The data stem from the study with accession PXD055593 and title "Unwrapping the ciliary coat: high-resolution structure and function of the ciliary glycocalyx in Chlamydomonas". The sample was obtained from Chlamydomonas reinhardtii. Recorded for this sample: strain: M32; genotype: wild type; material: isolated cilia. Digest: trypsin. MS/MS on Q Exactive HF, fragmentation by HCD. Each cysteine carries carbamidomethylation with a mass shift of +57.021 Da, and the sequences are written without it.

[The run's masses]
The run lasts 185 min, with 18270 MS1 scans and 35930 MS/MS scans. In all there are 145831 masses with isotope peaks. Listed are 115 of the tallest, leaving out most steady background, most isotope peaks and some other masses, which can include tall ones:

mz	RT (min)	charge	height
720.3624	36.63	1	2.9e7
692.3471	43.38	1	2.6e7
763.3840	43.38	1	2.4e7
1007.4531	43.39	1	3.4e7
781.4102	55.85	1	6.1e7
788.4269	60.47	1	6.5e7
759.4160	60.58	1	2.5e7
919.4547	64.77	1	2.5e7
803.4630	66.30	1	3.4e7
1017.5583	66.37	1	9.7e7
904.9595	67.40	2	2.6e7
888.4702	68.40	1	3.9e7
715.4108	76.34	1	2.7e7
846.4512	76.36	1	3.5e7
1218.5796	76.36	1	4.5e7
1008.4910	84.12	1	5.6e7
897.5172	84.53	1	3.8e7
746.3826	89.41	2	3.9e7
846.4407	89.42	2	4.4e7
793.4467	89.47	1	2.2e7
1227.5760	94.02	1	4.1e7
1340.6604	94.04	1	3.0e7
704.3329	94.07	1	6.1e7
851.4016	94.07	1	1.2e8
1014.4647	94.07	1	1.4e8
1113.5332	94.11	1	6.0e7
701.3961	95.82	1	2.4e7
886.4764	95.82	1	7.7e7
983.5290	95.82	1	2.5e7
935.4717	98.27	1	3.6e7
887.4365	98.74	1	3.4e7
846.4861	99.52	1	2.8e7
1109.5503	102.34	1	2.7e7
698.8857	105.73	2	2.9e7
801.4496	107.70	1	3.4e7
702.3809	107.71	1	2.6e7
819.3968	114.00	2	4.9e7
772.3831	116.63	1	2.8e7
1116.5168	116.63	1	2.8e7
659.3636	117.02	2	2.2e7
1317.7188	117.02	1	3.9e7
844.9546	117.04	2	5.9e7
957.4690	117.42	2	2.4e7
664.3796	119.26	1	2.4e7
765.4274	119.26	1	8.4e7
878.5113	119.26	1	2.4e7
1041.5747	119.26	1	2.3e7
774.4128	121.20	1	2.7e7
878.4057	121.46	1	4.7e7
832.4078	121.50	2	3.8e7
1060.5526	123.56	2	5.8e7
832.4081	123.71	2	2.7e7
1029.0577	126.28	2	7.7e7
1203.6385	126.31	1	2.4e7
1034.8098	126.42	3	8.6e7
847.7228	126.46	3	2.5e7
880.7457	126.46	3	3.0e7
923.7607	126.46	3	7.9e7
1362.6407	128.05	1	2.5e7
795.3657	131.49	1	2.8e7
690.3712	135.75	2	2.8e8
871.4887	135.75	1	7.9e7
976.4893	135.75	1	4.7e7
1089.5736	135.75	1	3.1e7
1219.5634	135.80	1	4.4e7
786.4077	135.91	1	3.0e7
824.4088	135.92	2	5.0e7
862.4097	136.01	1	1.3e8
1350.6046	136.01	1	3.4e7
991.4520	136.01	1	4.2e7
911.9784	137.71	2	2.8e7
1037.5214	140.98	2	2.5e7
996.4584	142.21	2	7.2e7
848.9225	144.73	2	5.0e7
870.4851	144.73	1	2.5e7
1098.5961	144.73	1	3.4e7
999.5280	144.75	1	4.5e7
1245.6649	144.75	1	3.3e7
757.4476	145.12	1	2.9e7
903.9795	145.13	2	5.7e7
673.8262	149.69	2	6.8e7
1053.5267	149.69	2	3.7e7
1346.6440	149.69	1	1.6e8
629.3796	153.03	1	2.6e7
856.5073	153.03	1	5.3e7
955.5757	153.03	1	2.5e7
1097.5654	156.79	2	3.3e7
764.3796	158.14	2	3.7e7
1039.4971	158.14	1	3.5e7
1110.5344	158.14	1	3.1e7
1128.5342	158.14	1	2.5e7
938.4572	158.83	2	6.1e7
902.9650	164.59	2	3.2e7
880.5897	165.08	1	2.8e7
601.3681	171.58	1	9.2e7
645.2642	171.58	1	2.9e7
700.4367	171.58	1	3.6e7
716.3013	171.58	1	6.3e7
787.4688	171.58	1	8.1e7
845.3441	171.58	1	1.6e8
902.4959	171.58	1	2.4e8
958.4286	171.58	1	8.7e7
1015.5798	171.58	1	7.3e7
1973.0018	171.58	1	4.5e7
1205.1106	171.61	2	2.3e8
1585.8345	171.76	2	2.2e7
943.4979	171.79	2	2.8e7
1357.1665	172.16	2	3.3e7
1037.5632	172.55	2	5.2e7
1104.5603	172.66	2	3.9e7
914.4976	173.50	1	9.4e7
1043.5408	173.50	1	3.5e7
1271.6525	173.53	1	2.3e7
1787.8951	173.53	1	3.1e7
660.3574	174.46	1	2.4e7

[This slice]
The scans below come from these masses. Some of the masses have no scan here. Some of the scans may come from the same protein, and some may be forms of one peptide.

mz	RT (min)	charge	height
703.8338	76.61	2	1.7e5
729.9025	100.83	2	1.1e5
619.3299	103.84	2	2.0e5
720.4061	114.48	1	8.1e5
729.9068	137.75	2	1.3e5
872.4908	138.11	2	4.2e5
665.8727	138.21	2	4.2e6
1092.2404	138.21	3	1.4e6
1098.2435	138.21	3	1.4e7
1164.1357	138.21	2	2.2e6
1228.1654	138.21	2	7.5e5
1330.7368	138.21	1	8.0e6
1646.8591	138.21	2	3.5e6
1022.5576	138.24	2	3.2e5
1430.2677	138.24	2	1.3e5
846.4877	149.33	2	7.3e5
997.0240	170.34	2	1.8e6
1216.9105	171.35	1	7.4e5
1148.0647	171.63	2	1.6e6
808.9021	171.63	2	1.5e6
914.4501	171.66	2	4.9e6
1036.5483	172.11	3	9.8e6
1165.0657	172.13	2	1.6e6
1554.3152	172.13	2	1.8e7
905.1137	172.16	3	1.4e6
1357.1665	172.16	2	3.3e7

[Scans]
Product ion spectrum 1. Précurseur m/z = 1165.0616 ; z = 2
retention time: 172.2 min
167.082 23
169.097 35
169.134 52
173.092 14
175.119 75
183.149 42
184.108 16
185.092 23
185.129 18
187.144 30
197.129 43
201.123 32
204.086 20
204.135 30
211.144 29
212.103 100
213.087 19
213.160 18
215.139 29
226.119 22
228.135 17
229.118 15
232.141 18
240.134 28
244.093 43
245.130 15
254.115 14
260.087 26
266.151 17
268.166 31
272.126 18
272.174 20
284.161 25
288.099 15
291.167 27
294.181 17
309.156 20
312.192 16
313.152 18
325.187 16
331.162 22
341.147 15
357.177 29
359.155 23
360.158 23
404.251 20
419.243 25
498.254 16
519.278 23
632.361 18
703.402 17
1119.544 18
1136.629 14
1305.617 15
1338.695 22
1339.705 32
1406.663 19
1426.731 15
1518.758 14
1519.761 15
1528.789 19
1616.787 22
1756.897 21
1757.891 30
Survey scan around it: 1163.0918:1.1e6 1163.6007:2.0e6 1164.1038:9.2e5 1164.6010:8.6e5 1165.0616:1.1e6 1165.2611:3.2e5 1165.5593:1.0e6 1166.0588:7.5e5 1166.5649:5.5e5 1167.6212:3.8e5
Labelled peaks: 204.14 is y2 | 291.17 is y3 | 519.28 is y5 | 1616.79 is y16 | 404.25 is y4 | 1406.66 is y14 | 1119.54 is y11 | 632.36 is y6 | 703.40 is y7 | 1305.62 is y13 | 1519.76 is y15 | 288.10 is b3-H2O
Potential peptides: {"MSSPVPNPLTADACNAALDLSGK": 0.99}
From: Uncharacterized protein (CHLRE_09g392867v5, A0A2K3DCH9)

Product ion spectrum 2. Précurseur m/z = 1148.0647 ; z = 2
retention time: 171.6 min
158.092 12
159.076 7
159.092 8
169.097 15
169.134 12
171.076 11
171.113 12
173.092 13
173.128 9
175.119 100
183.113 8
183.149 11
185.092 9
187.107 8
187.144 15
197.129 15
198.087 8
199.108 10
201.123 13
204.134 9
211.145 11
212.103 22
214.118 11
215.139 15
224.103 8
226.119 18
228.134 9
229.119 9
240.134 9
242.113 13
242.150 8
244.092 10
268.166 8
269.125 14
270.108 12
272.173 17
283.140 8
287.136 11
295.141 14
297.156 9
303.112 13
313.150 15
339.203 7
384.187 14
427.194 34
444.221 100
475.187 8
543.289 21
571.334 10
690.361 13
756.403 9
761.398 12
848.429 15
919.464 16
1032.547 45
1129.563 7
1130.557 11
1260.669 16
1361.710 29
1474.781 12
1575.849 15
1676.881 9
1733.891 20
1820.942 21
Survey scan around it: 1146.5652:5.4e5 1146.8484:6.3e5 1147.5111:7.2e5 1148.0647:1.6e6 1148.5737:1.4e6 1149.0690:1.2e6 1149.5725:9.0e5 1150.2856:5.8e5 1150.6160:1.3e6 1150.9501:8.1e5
Labelled peaks: 444.22 is y4 | 175.12 is y1 | 1032.55 is y10 | 427.19 is y4-NH3 | 1361.71 is y13 | 543.29 is y5 | 1820.94 is y18 | 1733.89 is y17 | 919.46 is y9 | 1260.67 is y12 | 848.43 is y8 | 1575.85 is y15 | 187.14 is int. TL-CO | 215.14 is int. TL | 197.13 is int. VP | 173.09 is int. TA | 690.36 is y6 | 201.12 is int. LD-CO | 303.11 is b3 | 158.09 is y1-NH3 | 761.40 is y7 | 169.13 is int. VP-CO | 270.11 is int. PGD | 1474.78 is y14 | 1130.56 is b12-H2O | 1676.88 is y16 | 229.12 is int. LD | 1129.56 is y11-H2O | 159.08 is int. AS
Potential peptides: {"AACTASGTTLTLDLASAFVPGDR": 0.99}
From: Uncharacterized protein (CHLRE_09g392867v5, A0A2K3DCH9)

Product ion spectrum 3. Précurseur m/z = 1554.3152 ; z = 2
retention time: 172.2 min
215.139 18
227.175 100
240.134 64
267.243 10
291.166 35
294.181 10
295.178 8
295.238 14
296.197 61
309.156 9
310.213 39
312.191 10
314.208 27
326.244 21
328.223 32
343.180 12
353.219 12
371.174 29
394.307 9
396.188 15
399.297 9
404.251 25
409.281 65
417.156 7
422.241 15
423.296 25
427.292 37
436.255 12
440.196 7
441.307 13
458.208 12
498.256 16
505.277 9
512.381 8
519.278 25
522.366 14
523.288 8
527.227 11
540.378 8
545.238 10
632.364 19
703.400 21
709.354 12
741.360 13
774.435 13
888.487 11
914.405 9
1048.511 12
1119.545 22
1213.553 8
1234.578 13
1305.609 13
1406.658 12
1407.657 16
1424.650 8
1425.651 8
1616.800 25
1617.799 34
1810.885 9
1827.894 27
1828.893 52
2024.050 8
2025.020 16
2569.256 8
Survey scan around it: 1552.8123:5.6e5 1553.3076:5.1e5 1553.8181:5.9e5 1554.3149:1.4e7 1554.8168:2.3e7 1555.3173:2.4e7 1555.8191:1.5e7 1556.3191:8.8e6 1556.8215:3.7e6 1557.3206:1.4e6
Against scan 1, the neutral mass is about 778.51 Da heavier. The two peak together, so the shorter may have broken off the longer in the ion source. Recurring here: that scan's y4, y5, y6, y7, y11, y13, y14 and y16.
Labelled peaks: 227.18 is b2 | 409.28 is b4-H2O | 240.13 is int. PAA | 296.20 is int. LVT-H2O | 1828.89 is y18 isotope | 427.29 is b4 | 291.17 is y3 | 1617.80 is y16 isotope | 371.17 is int. PAAM | 1827.89 is y18 | 314.21 is int. LVT | 1616.80 is y16 | 519.28 is y5 | 404.25 is y4 | 1119.55 is y11 | 326.24 is b3 | 703.40 is y7 | 632.36 is y6 | 215.14 is int. TL | 1407.66 is y14 isotope | 498.26 is int. PLTAD | 422.24 is int. PNPL | 522.37 is b5-H2O | 774.44 is y8 | 1234.58 is y12 | 1305.61 is y13 | 458.21 is int. PAAMS | 1406.66 is y14 | 353.22 is int. LPAA | 1048.51 is y10 | 888.49 is y9 | 545.24 is int. PAAMSS | 312.19 is int. TLP | 294.18 is int. PVP | 399.30 is a4 | 1810.89 is y18-NH3 | 505.28 is int. PVPNP | 309.16 is int. PNP | 540.38 is b5 | 512.38 is a5 | 523.29 is int. PNPLT | 417.16 is int. ACNA
Potential peptides: {"LLVTLPAAMSSPVPNPLTADACNAALDLSGK": 0.99}
From: Uncharacterized protein (CHLRE_09g392867v5, A0A2K3DCH9)

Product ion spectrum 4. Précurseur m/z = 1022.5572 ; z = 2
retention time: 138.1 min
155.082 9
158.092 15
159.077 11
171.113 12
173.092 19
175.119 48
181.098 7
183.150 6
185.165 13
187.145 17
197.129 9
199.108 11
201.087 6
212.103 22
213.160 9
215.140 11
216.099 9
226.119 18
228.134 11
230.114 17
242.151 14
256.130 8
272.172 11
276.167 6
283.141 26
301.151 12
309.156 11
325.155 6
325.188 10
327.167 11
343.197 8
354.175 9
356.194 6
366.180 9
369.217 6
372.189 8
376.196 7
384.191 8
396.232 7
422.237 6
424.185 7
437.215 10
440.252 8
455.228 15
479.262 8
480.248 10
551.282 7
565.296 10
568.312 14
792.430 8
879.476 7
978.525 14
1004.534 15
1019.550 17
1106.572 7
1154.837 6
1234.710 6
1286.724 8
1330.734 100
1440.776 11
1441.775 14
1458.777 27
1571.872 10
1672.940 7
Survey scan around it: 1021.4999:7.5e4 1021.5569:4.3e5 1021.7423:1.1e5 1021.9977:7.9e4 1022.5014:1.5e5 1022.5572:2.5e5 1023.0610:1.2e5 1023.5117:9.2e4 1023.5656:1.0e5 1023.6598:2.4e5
Labelled peaks: 1330.73 is y13 | 175.12 is y1 | 283.14 is b4-H2O | 212.10 is b3-H2O | 173.09 is int. AT | 226.12 is int. QP | 230.11 is b3 | 187.15 is int. TI-CO | 1019.55 is y10 | 455.23 is b6-H2O | 158.09 is y1-NH3 | 568.31 is b7-H2O | 1441.78 is y14-NH3 | 242.15 is int. IQ | 171.11 is int. IG | 301.15 is b4 | 215.14 is int. TI | 1440.78 is y14-H2O | 199.11 is int. PT | 327.17 is int. QPT | 309.16 is int. QPT-H2O | 228.13 is int. VQ | 1571.87 is y15 | 565.30 is y5 | 325.19 is int. TIQ-H2O | 197.13 is int. TI-H2O | 155.08 is int. AT-H2O | 354.18 is b5-H2O | 372.19 is b5 | 440.25 is int. TIQP | 343.20 is int. TIQ | 792.43 is y7 | 1672.94 is y16 | 181.10 is int. PT-H2O | 356.19 is int. GAVQ | 369.22 is int. PTIG | 276.17 is y2
Potential peptides: {"GATAATIQPTIGAVQVTTSTR": 0.99}
From: Uncharacterized protein (CHLRE_09g392867v5, A0A2K3DCH9)

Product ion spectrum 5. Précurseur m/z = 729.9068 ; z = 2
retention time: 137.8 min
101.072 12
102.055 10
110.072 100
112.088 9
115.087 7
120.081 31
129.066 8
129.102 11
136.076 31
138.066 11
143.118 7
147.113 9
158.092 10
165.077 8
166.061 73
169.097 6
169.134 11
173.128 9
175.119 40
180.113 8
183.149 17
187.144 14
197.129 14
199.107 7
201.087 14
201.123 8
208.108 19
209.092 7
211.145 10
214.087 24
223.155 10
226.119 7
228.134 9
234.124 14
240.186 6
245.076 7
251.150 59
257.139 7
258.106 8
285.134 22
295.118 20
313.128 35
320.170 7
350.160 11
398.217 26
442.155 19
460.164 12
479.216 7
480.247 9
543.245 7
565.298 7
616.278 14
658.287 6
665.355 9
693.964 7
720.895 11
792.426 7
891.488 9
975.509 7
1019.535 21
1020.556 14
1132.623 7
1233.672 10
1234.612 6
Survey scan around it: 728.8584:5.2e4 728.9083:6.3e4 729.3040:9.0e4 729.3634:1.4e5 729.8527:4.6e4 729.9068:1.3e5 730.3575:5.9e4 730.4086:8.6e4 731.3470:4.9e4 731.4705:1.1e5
Compared with scan 4, this peptide measures about 585.30 Da lighter. Shared peaks include scan 4's y1, y5, y7 and y10.
Labelled peaks: 175.12 is y1 | 1019.54 is y10 | 208.11 is b2-H2O | 101.07 is a1 | 720.90 is precursor-H2O 2+ | 1233.67 is y12 | 158.09 is y1-NH3 | 480.25 is b5-NH3 | 891.49 is y8 | 112.09 is imm R-NH3 | 1132.62 is y11 | 565.30 is y5 | 226.12 is b2 | 792.43 is y7 | 209.09 is b2-NH3
Potential peptides: {"QPTIGAVQVTTSTR": 0.99}
From: Uncharacterized protein (CHLRE_09g392867v5, A0A2K3DCH9)

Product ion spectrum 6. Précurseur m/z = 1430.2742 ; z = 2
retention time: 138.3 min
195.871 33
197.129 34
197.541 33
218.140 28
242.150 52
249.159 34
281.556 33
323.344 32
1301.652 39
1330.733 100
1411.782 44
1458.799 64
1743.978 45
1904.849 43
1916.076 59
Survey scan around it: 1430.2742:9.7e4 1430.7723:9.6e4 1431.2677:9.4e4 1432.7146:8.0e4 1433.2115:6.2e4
Labelled peaks: 1330.73 is y13 | 1458.80 is y14 | 1916.08 is y19 | 242.15 is b3 | 1743.98 is y17 | 197.13 is int. PV
Potential peptides: {"GALYQPVSGATAATIQPTIGAVQVTTSTR": 0.60}
From: Uncharacterized protein (CHLRE_09g392867v5, A0A2K3DCH9), if the peptide is right

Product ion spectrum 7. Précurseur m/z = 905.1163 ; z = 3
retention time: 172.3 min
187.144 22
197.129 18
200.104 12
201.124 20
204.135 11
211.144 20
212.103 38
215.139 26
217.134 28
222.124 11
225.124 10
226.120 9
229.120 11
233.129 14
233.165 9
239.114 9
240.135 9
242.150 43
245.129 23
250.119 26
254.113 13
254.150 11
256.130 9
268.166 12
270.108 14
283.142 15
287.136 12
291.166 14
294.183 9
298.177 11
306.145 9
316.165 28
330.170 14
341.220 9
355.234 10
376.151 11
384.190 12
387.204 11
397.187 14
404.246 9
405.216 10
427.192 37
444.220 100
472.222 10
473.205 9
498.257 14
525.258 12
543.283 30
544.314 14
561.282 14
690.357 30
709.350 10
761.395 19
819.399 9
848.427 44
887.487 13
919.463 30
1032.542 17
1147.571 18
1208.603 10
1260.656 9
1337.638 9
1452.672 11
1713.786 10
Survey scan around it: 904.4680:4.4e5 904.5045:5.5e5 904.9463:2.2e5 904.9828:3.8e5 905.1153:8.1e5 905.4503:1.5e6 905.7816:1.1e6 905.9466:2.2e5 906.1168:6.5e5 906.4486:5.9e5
Relative to scan 2, this peptide measures about 418.21 Da heavier. Recurring here: that scan's y4, y5, y6, y7, y8, y9, y10 and y12.
Labelled peaks: 444.22 is y4 | 848.43 is y8 | 427.19 is y4-NH3 | 919.46 is y9 | 543.28 is y5 | 690.36 is y6 | 316.17 is int. PFA | 761.40 is y7 | 1147.57 is y11 | 1032.54 is y10 | 270.11 is int. PGD | 254.11 is b3-H2O | 254.15 is int. VPG | 387.20 is int. PFAA | 472.22 is b5-H2O | 405.22 is int. SAFV | 1260.66 is y12 | 306.15 is int. SAF
Potential peptides: {"SSPFAACTASGTTLTLDLASAFVPGDR": 0.90}
From: Uncharacterized protein (CHLRE_09g392867v5, A0A2K3DCH9)

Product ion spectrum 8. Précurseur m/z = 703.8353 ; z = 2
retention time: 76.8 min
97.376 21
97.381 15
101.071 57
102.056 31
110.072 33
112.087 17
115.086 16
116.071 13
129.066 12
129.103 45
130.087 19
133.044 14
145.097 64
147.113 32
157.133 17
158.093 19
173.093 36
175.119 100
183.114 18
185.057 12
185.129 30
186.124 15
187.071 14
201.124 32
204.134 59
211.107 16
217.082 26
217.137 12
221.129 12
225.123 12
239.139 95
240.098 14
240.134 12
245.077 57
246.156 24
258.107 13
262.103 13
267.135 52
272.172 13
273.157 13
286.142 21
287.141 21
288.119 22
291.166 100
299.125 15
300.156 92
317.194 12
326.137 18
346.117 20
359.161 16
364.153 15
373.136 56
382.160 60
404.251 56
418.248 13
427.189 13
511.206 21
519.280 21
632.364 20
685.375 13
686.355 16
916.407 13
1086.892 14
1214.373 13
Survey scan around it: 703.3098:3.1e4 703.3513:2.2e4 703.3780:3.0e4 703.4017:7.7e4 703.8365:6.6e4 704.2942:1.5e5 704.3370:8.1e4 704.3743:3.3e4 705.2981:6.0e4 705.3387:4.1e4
Against scan 1, the neutral mass is about 922.45 Da lighter. The peaks in common include that scan's y2, y3, y4, y5 and y6.
Labelled peaks: 291.17 is y3 | 300.16 is int. ALD | 145.10 is a2 | 204.13 is y2 | 404.25 is y4 | 129.10 is y1-H2O | 173.09 is b2 | 147.11 is y1 | 288.12 is b3 | 519.28 is y5 | 632.36 is y6 | 346.12 is int. ACN | 130.09 is y1-NH3 | 359.16 is b4 | 186.12 is y2-H2O | 133.04 is imm C(cam) | 258.11 is int. ADA | 273.16 is y3-H2O
Potential peptides: {"TADACNAALDLSGK": 0.99}
From: Uncharacterized protein (CHLRE_09g392867v5, A0A2K3DCH9)

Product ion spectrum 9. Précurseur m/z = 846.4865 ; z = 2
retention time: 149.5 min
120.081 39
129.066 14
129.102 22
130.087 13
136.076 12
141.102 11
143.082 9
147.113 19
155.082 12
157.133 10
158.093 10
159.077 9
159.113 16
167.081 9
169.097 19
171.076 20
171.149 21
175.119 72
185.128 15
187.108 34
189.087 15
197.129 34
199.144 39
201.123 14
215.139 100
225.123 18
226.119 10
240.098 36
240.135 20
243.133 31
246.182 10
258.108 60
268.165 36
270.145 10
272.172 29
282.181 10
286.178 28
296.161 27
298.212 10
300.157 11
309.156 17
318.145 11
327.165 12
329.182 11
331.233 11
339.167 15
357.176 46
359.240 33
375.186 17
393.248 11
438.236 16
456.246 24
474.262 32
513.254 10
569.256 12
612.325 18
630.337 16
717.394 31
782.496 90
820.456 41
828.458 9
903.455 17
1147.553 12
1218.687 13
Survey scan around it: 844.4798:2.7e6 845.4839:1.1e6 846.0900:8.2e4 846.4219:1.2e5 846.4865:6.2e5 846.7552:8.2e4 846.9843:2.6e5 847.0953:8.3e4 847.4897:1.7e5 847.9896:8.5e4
Labelled peaks: 258.11 is b3-H2O | 357.18 is b4-H2O | 820.46 is y8 | 120.08 is imm F | 268.17 is int. SVV-H2O | 474.26 is b5 | 286.18 is int. SVV | 456.25 is b5-H2O | 129.10 is y1-H2O | 240.14 is int. PAA | 171.08 is b2-H2O | 147.11 is y1 | 375.19 is b4 | 189.09 is b2 | 130.09 is y1-NH3 | 1218.69 is y12 | 327.17 is int. PAAS | 393.25 is y3 | 298.21 is int. VVV | 246.18 is y2 | 282.18 is int. LPA
Potential peptides: {"STSVVVVSLPAASTFVK": 0.90}
From: Uncharacterized protein (CHLRE_09g392867v5, A0A2K3DCH9)

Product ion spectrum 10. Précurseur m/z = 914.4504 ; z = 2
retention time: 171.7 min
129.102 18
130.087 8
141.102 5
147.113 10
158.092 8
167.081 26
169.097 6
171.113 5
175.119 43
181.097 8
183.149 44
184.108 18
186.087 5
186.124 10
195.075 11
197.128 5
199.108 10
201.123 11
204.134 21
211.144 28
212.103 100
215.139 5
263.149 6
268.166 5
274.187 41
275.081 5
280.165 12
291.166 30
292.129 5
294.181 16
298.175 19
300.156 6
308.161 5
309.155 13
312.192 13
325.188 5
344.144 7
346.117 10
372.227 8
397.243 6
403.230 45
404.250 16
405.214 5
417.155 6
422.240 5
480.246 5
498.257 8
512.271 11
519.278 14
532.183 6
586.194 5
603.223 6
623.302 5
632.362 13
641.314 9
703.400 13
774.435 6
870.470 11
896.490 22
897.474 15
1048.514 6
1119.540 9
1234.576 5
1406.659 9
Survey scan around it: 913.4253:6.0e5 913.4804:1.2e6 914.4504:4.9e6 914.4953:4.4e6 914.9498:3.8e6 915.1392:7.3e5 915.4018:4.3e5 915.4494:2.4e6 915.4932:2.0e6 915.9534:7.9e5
Against scan 8, this peptide measures about 421.23 Da heavier. The peaks in common include scan 8's y1, y2, y3, y4, y5 and y6.
Labelled peaks: 212.10 is b2 | 291.17 is y3 | 204.13 is y2 | 184.11 is a2 | 129.10 is y1-H2O | 404.25 is y4 | 294.18 is int. PLT-H2O | 519.28 is y5 | 703.40 is y7 | 312.19 is int. PLT | 309.16 is b3 | 632.36 is y6 | 870.47 is y9-H2O | 195.08 is b2-NH3 | 147.11 is y1 | 346.12 is int. ACN | 186.12 is y2-H2O | 1406.66 is y14 | 1119.54 is y11 | 498.26 is int. PLTAD | 130.09 is y1-NH3 | 417.16 is int. ACNA | 774.44 is y8 | 300.16 is int. ALD | 1048.51 is y10 | 325.19 is int. NPL | 292.13 is b3-NH3 | 1234.58 is y12 | 405.21 is b4-NH3 | 422.24 is b4
Potential peptides: {"PNPLTADACNAALDLSGK": 0.99}
From: Uncharacterized protein (CHLRE_09g392867v5, A0A2K3DCH9)

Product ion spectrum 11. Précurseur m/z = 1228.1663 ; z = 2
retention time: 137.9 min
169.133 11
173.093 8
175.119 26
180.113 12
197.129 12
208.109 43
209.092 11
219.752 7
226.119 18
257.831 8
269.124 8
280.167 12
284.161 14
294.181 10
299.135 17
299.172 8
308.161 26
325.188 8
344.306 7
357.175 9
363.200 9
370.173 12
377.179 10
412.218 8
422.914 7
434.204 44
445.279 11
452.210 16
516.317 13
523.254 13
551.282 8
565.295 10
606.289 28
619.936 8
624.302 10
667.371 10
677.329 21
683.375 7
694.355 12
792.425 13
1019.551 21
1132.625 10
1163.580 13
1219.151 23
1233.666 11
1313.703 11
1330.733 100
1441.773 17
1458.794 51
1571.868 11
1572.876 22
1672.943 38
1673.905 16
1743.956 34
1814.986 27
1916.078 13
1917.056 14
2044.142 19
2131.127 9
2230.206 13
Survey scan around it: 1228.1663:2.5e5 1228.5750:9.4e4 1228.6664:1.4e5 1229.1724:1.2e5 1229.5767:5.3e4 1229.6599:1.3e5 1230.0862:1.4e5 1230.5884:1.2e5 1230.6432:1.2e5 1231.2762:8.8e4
Against scan 4, this peptide measures about 411.22 Da heavier. Recurring here: scan 4's y1, y5, y7, y10, y13, y15 and y16.
Labelled peaks: 1330.73 is y13 | 1458.79 is y14 | 208.11 is b2-H2O | 1672.94 is y16 | 1743.96 is y17 | 1814.99 is y18 | 175.12 is y1 | 308.16 is b3-NH3 | 1219.15 is precursor-H2O 2+ | 1019.55 is y10 | 2044.14 is y21 | 226.12 is b2 | 1441.77 is y14-NH3 | 452.21 is b5-NH3 | 284.16 is int. PVS | 2230.21 is y23 | 1916.08 is y19 | 792.43 is y7 | 523.25 is b6-NH3 | 694.36 is b8-H2O | 197.13 is int. PV | 1571.87 is y15 | 1313.70 is y13-NH3 | 1233.67 is y12 | 209.09 is b2-NH3 | 169.13 is int. PV-CO | 1132.63 is y11 | 565.30 is y5 | 624.30 is b7-NH3 | 2131.13 is y22 | 363.20 is y3 | 173.09 is int. AT | 412.22 is b4 | 325.19 is b3 | 299.17 is int. AVQ
Potential peptides: {"QPVSGATAATIQPTIGAVQVTTSTR": 0.99}
From: Uncharacterized protein (CHLRE_09g392867v5, A0A2K3DCH9)

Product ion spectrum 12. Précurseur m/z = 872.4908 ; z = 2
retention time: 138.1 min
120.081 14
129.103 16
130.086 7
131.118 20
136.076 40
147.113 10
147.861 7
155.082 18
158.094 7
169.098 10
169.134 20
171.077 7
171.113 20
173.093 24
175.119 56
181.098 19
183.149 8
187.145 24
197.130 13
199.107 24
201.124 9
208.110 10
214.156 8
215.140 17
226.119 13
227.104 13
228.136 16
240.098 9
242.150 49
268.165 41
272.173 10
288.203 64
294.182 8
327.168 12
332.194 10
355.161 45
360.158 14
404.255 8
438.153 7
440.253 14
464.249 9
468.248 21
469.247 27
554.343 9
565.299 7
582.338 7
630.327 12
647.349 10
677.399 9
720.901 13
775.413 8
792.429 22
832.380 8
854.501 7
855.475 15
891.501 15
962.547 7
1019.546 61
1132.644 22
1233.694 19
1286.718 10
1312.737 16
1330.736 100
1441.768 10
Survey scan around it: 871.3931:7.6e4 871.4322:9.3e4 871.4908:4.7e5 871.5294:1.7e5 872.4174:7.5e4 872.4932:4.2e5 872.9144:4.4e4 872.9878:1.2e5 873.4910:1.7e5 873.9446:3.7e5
Compared with scan 5, this peptide measures about 285.17 Da heavier. Recurring here: scan 5's y1, y5, y7, y8, y10, y11 and y12.
Labelled peaks: 1330.74 is y13 | 1019.55 is y10 | 175.12 is y1 | 242.15 is int. IGA | 268.17 is b3-H2O | 173.09 is b2 | 792.43 is y7 | 1132.64 is y11 | 1233.69 is y12 | 155.08 is b2-H2O | 1312.74 is y13-H2O | 228.14 is int. GAV | 891.50 is y8 | 440.25 is int. TIQP | 720.90 is y14-H2O 2+ | 327.17 is int. QPT | 1441.77 is y14-NH3 | 647.35 is y6-NH3 | 464.25 is y4 | 775.41 is y7-NH3 | 158.09 is y1-NH3 | 962.55 is y9 | 565.30 is y5
Potential peptides: {"ATIQPTIGAVQVTTSTR": 0.99}
From: Uncharacterized protein (CHLRE_09g392867v5, A0A2K3DCH9)

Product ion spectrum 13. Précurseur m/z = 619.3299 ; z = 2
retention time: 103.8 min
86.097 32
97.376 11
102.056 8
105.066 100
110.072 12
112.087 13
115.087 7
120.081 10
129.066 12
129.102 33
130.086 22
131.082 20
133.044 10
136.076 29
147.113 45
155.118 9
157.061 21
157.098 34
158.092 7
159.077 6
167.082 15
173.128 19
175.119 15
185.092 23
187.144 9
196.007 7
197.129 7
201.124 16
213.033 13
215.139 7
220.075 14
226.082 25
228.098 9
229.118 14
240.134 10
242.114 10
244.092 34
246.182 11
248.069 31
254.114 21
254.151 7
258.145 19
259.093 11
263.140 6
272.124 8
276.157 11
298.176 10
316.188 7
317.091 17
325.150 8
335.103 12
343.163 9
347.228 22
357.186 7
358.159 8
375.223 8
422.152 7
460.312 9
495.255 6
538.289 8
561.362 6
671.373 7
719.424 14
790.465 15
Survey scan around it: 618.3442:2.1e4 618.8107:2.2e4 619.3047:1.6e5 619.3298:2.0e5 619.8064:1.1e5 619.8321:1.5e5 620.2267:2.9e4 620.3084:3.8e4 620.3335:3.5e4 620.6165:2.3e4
Labelled peaks: 147.11 is y1 | 129.10 is y1-H2O | 86.10 is imm L/I | 248.07 is b2 | 347.23 is y3 | 130.09 is y1-NH3 | 317.09 is b3-H2O | 790.47 is y8 | 719.42 is y7 | 220.08 is a2 | 335.10 is b3 | 246.18 is y2 | 298.18 is int. TTL-H2O | 133.04 is imm C(cam) | 460.31 is y4 | 316.19 is int. TTL | 561.36 is y5
Potential peptides: {"SCSLAGTTLTVK": 0.99}
From: Uncharacterized protein (CHLRE_09g392867v5, A0A2K3DCH9)

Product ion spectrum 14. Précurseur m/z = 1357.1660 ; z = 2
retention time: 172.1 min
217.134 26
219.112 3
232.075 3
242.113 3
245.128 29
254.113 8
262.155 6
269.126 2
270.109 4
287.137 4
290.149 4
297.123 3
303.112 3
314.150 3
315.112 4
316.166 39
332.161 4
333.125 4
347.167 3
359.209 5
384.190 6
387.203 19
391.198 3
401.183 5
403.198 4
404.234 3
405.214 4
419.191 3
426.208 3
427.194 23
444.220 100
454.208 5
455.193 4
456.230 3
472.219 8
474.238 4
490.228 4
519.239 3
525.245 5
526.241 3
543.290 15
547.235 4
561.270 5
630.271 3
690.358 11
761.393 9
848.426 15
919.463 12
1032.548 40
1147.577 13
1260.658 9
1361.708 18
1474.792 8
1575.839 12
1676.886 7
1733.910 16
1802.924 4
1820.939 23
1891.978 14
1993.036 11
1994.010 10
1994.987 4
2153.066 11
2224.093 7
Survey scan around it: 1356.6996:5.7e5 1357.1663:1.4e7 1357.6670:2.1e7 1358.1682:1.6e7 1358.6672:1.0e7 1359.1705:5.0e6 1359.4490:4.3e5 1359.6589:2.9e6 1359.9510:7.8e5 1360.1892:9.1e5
The same neutral mass as scan 7, in a different charge state and at about the same time. The peaks in common include that scan's y5, y6, y7, y8, y9, y10, y11 and y12.
Labelled peaks: 444.22 is y4 | 1032.55 is y10 | 316.17 is int. PFA | 245.13 is int. PF | 217.13 is int. PF-CO | 1820.94 is y18 | 427.19 is y4-NH3 | 387.20 is int. PFAA | 1361.71 is y13 | 1733.91 is y17 | 848.43 is y8 | 543.29 is y5 | 1891.98 is y19 | 1147.58 is y11 | 919.46 is y9 | 1575.84 is y15 | 690.36 is y6 | 1993.04 is y20 | 2153.07 is y21 | 761.39 is y7 | 1260.66 is y12 | 472.22 is b5-H2O | 254.11 is b3-H2O | 1474.79 is y14 | 2224.09 is y22 | 1676.89 is y16 | 401.18 is b4-H2O | 561.27 is b6 | 405.21 is int. SAFV | 490.23 is b5 | 270.11 is int. PGD | 403.20 is int. SPFA | 547.24 is int. PFAAC | 315.11 is int. ACT-H2O | 332.16 is int. SPF | 1802.92 is y18-H2O | 290.15 is y2 | 333.13 is int. ACT | 419.19 is b4 | 219.11 is int. FA | 314.15 is int. SPF-H2O | 426.21 is y4-H2O | 391.20 is a4 | 347.17 is y3 | 232.08 is int. AC | 303.11 is int. AAC
Potential peptides: {"SSPFAACTASGTTLTLDLASAFVPGDR": 0.99}
From: Uncharacterized protein (CHLRE_09g392867v5, A0A2K3DCH9)

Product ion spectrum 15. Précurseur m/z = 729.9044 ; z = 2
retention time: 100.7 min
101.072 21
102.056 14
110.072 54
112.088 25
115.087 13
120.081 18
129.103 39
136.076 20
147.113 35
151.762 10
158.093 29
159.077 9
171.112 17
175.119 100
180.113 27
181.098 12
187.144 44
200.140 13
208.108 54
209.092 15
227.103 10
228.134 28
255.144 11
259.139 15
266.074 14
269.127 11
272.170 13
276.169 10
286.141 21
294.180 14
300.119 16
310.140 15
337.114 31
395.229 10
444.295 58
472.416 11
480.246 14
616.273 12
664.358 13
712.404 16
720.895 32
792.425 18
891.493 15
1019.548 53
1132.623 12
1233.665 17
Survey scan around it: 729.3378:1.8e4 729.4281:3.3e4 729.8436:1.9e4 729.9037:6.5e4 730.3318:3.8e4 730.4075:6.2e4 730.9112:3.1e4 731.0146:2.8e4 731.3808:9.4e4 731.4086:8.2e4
The same precursor as scan 5, but 37 min earlier. Shared peaks include that scan's y1, y7, y8, y10, y11 and y12.
Labelled peaks: 175.12 is y1 | 208.11 is b2-H2O | 1019.55 is y10 | 720.90 is precursor-H2O 2+ | 158.09 is y1-NH3 | 228.13 is int. VQ | 112.09 is imm R-NH3 | 101.07 is a1 | 792.43 is y7 | 1233.67 is y12 | 171.11 is int. IG | 259.14 is y2-NH3 | 209.09 is b2-NH3 | 891.49 is y8 | 310.14 is b3-NH3 | 480.25 is b5-NH3 | 200.14 is int. VQ-CO | 664.36 is y6 | 1132.62 is y11 | 276.17 is y2
Potential peptides: {"QPTIGAVQVTTSTR": 0.99}
From: Uncharacterized protein (CHLRE_09g392867v5, A0A2K3DCH9)

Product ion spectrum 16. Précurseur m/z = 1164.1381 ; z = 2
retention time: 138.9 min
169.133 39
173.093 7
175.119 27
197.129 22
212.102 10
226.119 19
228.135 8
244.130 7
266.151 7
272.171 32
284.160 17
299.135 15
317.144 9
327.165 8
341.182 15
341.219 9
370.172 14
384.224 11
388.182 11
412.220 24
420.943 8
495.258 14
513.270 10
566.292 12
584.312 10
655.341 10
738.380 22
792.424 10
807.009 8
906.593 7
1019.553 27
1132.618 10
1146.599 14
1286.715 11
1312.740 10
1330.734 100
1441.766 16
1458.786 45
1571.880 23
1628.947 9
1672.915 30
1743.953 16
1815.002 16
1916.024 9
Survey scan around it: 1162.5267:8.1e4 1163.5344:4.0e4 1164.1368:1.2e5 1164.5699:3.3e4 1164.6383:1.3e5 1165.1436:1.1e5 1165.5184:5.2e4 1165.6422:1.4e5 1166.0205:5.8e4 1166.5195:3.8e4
Against scan 11, the neutral mass is about 128.06 Da lighter. The two peak together, so the shorter may have broken off the longer in the ion source. The peaks in common include scan 11's y10, y11, y13, y14, y15, y16, y17 and y18. Moved by the same mass: scan 11's b3 to 197.13 (b2 here), b4 to 284.16 (b3 here).
Labelled peaks: 1330.73 is y13 | 1458.79 is y14 | 169.13 is a2 | 1672.92 is y16 | 175.12 is y1 | 1019.55 is y10 | 412.22 is b5 | 1571.88 is y15 | 738.38 is b9-H2O | 197.13 is b2 | 226.12 is int. QP | 284.16 is b3 | 1815.00 is y18 | 1743.95 is y17 | 1441.77 is y14-NH3 | 341.18 is b4 | 495.26 is b6-H2O | 566.29 is b7-H2O | 384.22 is a5 | 513.27 is b6 | 792.42 is y7 | 1132.62 is y11 | 584.31 is b7 | 1312.74 is y13-H2O | 655.34 is b8 | 1916.02 is y19 | 317.14 is int. SGAT | 341.22 is int. IGAV | 228.14 is int. VQ | 327.17 is int. QPT | 173.09 is int. AT | 266.15 is b3-H2O | 244.13 is int. VSG
Potential peptides: {"PVSGATAATIQPTIGAVQVTTSTR": 0.99}
From: Uncharacterized protein (CHLRE_09g392867v5, A0A2K3DCH9)

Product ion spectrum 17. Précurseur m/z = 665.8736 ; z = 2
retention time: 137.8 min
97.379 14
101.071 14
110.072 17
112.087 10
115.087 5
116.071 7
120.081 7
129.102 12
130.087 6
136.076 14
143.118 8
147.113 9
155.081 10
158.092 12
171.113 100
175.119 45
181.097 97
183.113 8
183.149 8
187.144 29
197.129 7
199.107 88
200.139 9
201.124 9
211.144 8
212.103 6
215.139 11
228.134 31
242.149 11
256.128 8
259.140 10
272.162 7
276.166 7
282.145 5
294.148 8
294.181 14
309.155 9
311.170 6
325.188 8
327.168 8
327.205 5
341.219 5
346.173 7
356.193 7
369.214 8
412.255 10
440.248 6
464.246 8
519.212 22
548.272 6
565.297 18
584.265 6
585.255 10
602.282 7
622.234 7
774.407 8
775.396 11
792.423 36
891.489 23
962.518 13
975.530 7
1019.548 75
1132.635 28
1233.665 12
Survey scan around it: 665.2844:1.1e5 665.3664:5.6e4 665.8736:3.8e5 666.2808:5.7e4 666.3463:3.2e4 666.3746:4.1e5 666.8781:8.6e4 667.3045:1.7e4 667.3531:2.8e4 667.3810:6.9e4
Against scan 15, this peptide measures about 128.06 Da lighter. The peaks in common include scan 15's y1, y2, y7, y8, y10, y11 and y12.
Labelled peaks: 171.11 is a2 | 181.10 is b2-H2O | 199.11 is b2 | 1019.55 is y10 | 175.12 is y1 | 792.42 is y7 | 228.13 is int. VQ | 187.14 is int. TI-CO | 1132.64 is y11 | 891.49 is y8 | 565.30 is y5 | 101.07 is imm Q | 294.18 is b3-H2O | 962.52 is y9 | 1233.67 is y12 | 158.09 is y1-NH3 | 242.15 is int. IGA | 775.40 is y7-NH3 | 215.14 is int. TI | 112.09 is imm R-NH3 | 412.26 is a5 | 259.14 is y2-NH3 | 200.14 is int. VQ-CO | 201.12 is int. VT | 464.25 is y4 | 183.11 is int. VT-H2O | 369.21 is b4 | 774.41 is y7-H2O | 356.19 is int. GAVQ | 346.17 is y3-NH3 | 197.13 is int. TI-H2O | 276.17 is y2 | 272.16 is int. TIG | 548.27 is y5-NH3 | 440.25 is b5 | 341.22 is a4 | 327.21 is int. VQV
Potential peptides: {"PTIGAVQVTTSTR": 0.99}
From: Uncharacterized protein (CHLRE_09g392867v5, A0A2K3DCH9)

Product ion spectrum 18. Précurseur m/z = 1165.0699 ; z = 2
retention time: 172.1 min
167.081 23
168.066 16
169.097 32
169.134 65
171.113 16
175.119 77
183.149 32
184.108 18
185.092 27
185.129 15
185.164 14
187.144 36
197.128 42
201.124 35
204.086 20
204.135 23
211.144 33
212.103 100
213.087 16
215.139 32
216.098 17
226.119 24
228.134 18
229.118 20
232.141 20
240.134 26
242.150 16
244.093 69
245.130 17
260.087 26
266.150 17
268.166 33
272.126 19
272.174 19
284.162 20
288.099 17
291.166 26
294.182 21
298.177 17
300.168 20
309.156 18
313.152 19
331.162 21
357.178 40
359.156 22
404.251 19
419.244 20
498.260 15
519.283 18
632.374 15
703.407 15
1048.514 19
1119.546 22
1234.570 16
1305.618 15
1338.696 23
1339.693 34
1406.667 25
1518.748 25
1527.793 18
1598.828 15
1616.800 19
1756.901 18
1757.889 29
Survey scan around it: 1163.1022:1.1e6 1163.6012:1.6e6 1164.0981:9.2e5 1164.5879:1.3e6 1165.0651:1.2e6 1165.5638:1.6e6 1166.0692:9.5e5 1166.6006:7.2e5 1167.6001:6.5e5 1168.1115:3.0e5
Same precursor as scan 1 and at about the same time. The peaks in common include scan 1's y3, y4, y5, y7, y11, y13, y14 and y16.
Labelled peaks: 291.17 is y3 | 1406.67 is y14 | 204.14 is y2 | 1119.55 is y11 | 1048.51 is y10 | 1616.80 is y16 | 404.25 is y4 | 519.28 is y5 | 288.10 is b3-H2O | 1234.57 is y12 | 703.41 is y7 | 1305.62 is y13
Potential peptides: {"MSSPVPNPLTADACNAALDLSGK": 0.90}
From: Uncharacterized protein (CHLRE_09g392867v5, A0A2K3DCH9)

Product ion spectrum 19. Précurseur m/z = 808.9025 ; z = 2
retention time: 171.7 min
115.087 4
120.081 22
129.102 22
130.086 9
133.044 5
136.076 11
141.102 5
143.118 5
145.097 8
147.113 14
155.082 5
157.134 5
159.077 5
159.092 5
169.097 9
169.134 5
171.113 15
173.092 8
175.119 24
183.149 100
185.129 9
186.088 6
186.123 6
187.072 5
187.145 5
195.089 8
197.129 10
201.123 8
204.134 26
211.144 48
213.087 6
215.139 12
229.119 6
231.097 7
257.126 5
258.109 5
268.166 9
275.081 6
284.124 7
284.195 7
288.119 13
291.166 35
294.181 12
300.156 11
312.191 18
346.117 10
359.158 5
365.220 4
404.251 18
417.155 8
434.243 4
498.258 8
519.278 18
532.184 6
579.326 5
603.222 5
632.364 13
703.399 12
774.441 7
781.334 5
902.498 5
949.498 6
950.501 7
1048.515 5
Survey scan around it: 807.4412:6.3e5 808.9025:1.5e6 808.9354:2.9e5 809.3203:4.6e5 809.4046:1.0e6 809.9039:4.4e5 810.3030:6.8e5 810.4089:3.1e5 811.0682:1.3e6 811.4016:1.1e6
Relative to scan 8, this peptide measures about 210.13 Da heavier. The peaks in common include scan 8's y1, y2, y3, y4, y5 and y6. Shifted by that mass: that scan's b3 to 498.26 (b5 here).
Labelled peaks: 183.15 is a2 | 211.14 is b2 | 291.17 is y3 | 204.13 is y2 | 129.10 is y1-H2O | 312.19 is b3 | 519.28 is y5 | 404.25 is y4 | 147.11 is y1 | 632.36 is y6 | 288.12 is int. TAD | 215.14 is int. LT | 294.18 is b3-H2O | 703.40 is y7 | 300.16 is int. ALD | 197.13 is int. LT-H2O | 346.12 is int. ACN | 185.13 is int. AL | 130.09 is y1-NH3 | 417.16 is int. ACNA | 498.26 is b5 | 145.10 is int. TA-CO | 173.09 is int. TA | 201.12 is int. LS | 774.44 is y8 | 284.20 is a3 | 186.09 is int. NA | 186.12 is y2-H2O | 275.08 is int. CN | 229.12 is int. LD | 258.11 is int. ADA | 157.13 is int. AL-CO | 1048.52 is y10 | 155.08 is int. TA-H2O | 257.13 is int. NAA | 159.08 is int. AD-CO | 187.15 is int. LT-CO | 359.16 is int. TADA | 187.07 is int. AD | 133.04 is imm C(cam) | 365.22 is b4-H2O
Potential peptides: {"PLTADACNAALDLSGK": 0.99}
From: Uncharacterized protein (CHLRE_09g392867v5, A0A2K3DCH9)

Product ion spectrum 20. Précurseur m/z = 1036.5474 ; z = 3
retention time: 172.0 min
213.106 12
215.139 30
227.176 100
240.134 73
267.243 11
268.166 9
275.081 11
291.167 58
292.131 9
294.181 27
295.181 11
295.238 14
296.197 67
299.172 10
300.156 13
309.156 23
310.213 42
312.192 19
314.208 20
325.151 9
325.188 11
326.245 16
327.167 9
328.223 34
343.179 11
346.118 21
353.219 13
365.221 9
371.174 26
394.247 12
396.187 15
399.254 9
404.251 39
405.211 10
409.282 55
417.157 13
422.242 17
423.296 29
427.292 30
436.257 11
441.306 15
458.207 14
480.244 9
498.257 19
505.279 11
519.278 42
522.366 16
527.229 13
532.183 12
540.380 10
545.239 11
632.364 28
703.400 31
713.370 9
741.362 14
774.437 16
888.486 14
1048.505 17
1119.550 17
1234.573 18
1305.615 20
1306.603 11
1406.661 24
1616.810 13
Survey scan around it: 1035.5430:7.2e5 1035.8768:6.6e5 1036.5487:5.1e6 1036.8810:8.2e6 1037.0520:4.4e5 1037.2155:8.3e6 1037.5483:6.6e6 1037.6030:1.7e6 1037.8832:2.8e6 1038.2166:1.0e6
The same neutral mass as scan 3, at another charge and at about the same time. Shared peaks include scan 3's y8, y9, y10, y11, y12, y13, y14 and y16.
Labelled peaks: 227.18 is b2 | 240.13 is int. PAA | 296.20 is int. LVT-H2O | 291.17 is y3 | 409.28 is b4-H2O | 519.28 is y5 | 404.25 is y4 | 703.40 is y7 | 215.14 is int. TL | 427.29 is b4 | 632.36 is y6 | 294.18 is int. PVP | 371.17 is int. PAAM | 1406.66 is y14 | 309.16 is int. PNP | 346.12 is int. ACN | 314.21 is int. LVT | 1305.62 is y13 | 498.26 is int. PLTAD | 312.19 is int. TLP | 1234.57 is y12 | 1119.55 is y11 | 422.24 is int. PNPL | 1048.51 is y10 | 326.25 is b3 | 522.37 is b5-H2O | 774.44 is y8 | 458.21 is int. PAAMS | 888.49 is y9 | 417.16 is int. ACNA | 1616.81 is y16 | 300.16 is int. ALD | 353.22 is int. LPAA | 505.28 is int. PVPNP | 325.19 is int. NPL | 275.08 is int. CN | 545.24 is int. PAAMSS | 540.38 is b5
Potential peptides: {"LLVTLPAAMSSPVPNPLTADACNAALDLSGK": 0.99}
From: Uncharacterized protein (CHLRE_09g392867v5, A0A2K3DCH9)

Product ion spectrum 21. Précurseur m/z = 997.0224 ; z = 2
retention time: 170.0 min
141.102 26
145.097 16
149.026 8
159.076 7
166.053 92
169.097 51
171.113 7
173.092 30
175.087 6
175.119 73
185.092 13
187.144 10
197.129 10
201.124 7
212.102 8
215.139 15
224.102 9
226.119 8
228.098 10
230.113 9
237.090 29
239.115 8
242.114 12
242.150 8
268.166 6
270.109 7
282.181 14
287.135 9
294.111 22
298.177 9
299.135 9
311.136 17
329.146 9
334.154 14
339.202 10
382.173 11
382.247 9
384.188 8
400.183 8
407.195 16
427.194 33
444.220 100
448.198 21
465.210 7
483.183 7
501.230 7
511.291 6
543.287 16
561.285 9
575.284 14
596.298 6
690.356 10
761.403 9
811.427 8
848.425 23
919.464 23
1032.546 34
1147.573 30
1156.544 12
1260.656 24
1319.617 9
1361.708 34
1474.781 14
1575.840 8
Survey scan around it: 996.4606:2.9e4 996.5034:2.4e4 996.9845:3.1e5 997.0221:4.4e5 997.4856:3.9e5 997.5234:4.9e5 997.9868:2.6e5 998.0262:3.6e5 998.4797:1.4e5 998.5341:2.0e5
Compared with scan 2, this peptide measures about 302.08 Da lighter. Recurring here: that scan's y6, y8, y9, y10, y12, y13, y14 and y15.
Labelled peaks: 444.22 is y4 | 175.12 is y1 | 1361.71 is y13 | 1032.55 is y10 | 427.19 is y4-NH3 | 173.09 is b2 | 1147.57 is y11 | 1260.66 is y12 | 848.43 is y8 | 919.46 is y9 | 145.10 is a2 | 543.29 is y5 | 215.14 is int. TL | 1474.78 is y14 | 242.11 is b3-H2O | 187.14 is int. TL-CO | 197.13 is int. VP | 690.36 is y6 | 299.14 is b4-H2O | 230.11 is int. ASA | 1575.84 is y15 | 212.10 is int. ASA-H2O | 400.18 is b5-H2O | 159.08 is int. AS | 270.11 is int. PGD | 501.23 is b6-H2O
Potential peptides: {"TASGTTLTLDLASAFVPGDR": 0.99}
From: Uncharacterized protein (CHLRE_09g392867v5, A0A2K3DCH9)

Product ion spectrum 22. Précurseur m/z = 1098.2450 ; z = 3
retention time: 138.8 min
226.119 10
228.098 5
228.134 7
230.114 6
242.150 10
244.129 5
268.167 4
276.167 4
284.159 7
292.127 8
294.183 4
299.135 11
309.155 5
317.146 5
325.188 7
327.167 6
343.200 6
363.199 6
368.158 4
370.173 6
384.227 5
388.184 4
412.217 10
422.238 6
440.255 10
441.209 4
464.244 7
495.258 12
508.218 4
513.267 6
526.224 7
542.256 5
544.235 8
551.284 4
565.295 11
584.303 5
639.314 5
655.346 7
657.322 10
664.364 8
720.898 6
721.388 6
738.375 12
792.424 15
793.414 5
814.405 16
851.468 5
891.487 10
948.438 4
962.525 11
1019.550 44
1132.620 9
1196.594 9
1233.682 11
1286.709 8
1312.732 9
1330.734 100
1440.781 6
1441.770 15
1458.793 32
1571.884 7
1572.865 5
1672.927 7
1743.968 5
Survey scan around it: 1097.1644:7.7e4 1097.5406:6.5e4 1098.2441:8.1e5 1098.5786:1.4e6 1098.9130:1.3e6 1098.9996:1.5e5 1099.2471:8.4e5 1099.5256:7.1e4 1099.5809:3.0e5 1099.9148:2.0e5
Compared with scan 11, this peptide measures about 837.40 Da heavier. The two peak together, so the shorter may have broken off the longer in the ion source. The peaks in common include scan 11's y7, y10, y12, y13, y14, y15, y16 and y17.
Labelled peaks: 1330.73 is y13 | 1019.55 is y10 | 1458.79 is y14 | 1441.77 is y14-NH3 | 792.42 is y7 | 1233.68 is y12 | 565.30 is y5 | 962.53 is y9 | 657.32 is b8-H2O | 412.22 is int. QPVS | 891.49 is y8 | 226.12 is int. QP | 242.15 is int. IQ | 1312.73 is y13-H2O | 544.24 is b7-H2O | 664.36 is y6 | 228.13 is int. VQ | 1571.88 is y15 | 464.24 is y4 | 284.16 is int. PVS | 1672.93 is y16 | 325.19 is int. QPV | 513.27 is int. PVSGAT | 1440.78 is y14-H2O | 721.39 is y14-NH3 2+ | 363.20 is y3 | 720.90 is y14-H2O 2+ | 230.11 is int. TGA | 327.17 is int. QPT | 343.20 is int. TIQ | 309.16 is int. QPT-H2O | 317.15 is int. STGA | 228.10 is b3-H2O | 244.13 is int. VSG | 1743.97 is y17 | 948.44 is b10-H2O | 276.17 is y2
Potential peptides: {"GTSSTGALYQPVSGATAATIQPTIGAVQVTTSTR": 0.90}
From: Uncharacterized protein (CHLRE_09g392867v5, A0A2K3DCH9)

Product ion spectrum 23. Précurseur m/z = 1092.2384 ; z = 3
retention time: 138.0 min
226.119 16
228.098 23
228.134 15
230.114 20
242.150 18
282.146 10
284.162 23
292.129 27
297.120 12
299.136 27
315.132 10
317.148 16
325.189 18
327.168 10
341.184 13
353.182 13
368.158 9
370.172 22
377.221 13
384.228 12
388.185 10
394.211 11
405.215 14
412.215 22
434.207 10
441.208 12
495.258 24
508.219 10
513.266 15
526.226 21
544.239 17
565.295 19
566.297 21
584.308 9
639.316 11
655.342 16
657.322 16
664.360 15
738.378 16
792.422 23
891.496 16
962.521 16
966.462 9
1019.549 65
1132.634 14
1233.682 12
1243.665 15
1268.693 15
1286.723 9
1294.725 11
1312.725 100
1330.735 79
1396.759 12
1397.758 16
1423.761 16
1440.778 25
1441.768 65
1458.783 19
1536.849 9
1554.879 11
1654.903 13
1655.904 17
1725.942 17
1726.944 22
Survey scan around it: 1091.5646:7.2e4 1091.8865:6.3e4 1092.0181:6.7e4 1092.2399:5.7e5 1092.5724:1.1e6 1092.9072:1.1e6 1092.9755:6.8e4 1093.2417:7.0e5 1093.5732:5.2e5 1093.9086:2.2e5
Labelled peaks: -
Potential peptides: unknown

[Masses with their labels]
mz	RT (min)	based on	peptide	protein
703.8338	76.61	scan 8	TADACNAALDLSGK	Uncharacterized protein (A0A2K3DCH9)
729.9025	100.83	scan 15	QPTIGAVQVTTSTR	Uncharacterized protein (A0A2K3DCH9)
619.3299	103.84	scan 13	SCSLAGTTLTVK	Uncharacterized protein (A0A2K3DCH9)
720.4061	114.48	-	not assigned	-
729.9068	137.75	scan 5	QPTIGAVQVTTSTR	Uncharacterized protein (A0A2K3DCH9)
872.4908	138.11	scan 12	ATIQPTIGAVQVTTSTR	Uncharacterized protein (A0A2K3DCH9)
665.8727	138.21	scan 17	PTIGAVQVTTSTR	Uncharacterized protein (A0A2K3DCH9)
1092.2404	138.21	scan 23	not assigned	-
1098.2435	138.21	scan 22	GTSSTGALYQPVSGATAATIQPTIGAVQVTTSTR	Uncharacterized protein (A0A2K3DCH9)
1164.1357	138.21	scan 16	PVSGATAATIQPTIGAVQVTTSTR	Uncharacterized protein (A0A2K3DCH9)
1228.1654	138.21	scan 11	QPVSGATAATIQPTIGAVQVTTSTR	Uncharacterized protein (A0A2K3DCH9)
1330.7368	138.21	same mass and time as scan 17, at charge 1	PTIGAVQVTTSTR	Uncharacterized protein (A0A2K3DCH9)
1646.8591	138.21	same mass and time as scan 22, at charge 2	GTSSTGALYQPVSGATAATIQPTIGAVQVTTSTR	Uncharacterized protein (A0A2K3DCH9)
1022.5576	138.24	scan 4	GATAATIQPTIGAVQVTTSTR	Uncharacterized protein (A0A2K3DCH9)
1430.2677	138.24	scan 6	GALYQPVSGATAATIQPTIGAVQVTTSTR (uncertain)	Uncharacterized protein (A0A2K3DCH9), if the peptide is right
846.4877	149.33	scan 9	STSVVVVSLPAASTFVK	Uncharacterized protein (A0A2K3DCH9)
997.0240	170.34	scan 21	TASGTTLTLDLASAFVPGDR	Uncharacterized protein (A0A2K3DCH9)
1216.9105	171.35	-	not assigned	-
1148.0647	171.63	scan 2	AACTASGTTLTLDLASAFVPGDR	Uncharacterized protein (A0A2K3DCH9)
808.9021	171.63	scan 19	PLTADACNAALDLSGK	Uncharacterized protein (A0A2K3DCH9)
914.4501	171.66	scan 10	PNPLTADACNAALDLSGK	Uncharacterized protein (A0A2K3DCH9)
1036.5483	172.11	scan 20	LLVTLPAAMSSPVPNPLTADACNAALDLSGK	Uncharacterized protein (A0A2K3DCH9)
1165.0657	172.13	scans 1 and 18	MSSPVPNPLTADACNAALDLSGK	Uncharacterized protein (A0A2K3DCH9)
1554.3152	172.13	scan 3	LLVTLPAAMSSPVPNPLTADACNAALDLSGK	Uncharacterized protein (A0A2K3DCH9)
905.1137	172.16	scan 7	SSPFAACTASGTTLTLDLASAFVPGDR	Uncharacterized protein (A0A2K3DCH9)
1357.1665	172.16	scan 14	SSPFAACTASGTTLTLDLASAFVPGDR	Uncharacterized protein (A0A2K3DCH9)

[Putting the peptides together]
- Scans 1, 2, 3, 4, 5, 7, 8, 9, 10, 11, 12, 13, 14, 15, 16, 17, 18, 19, 20, 21 and 22: 17 peptides of Uncharacterized protein (CHLRE_09g392867v5, A0A2K3DCH9). These scans cover residues 905-996, 1039-1055 and 1198-1209 of its 4389 residues. Scan 6 may belong here too.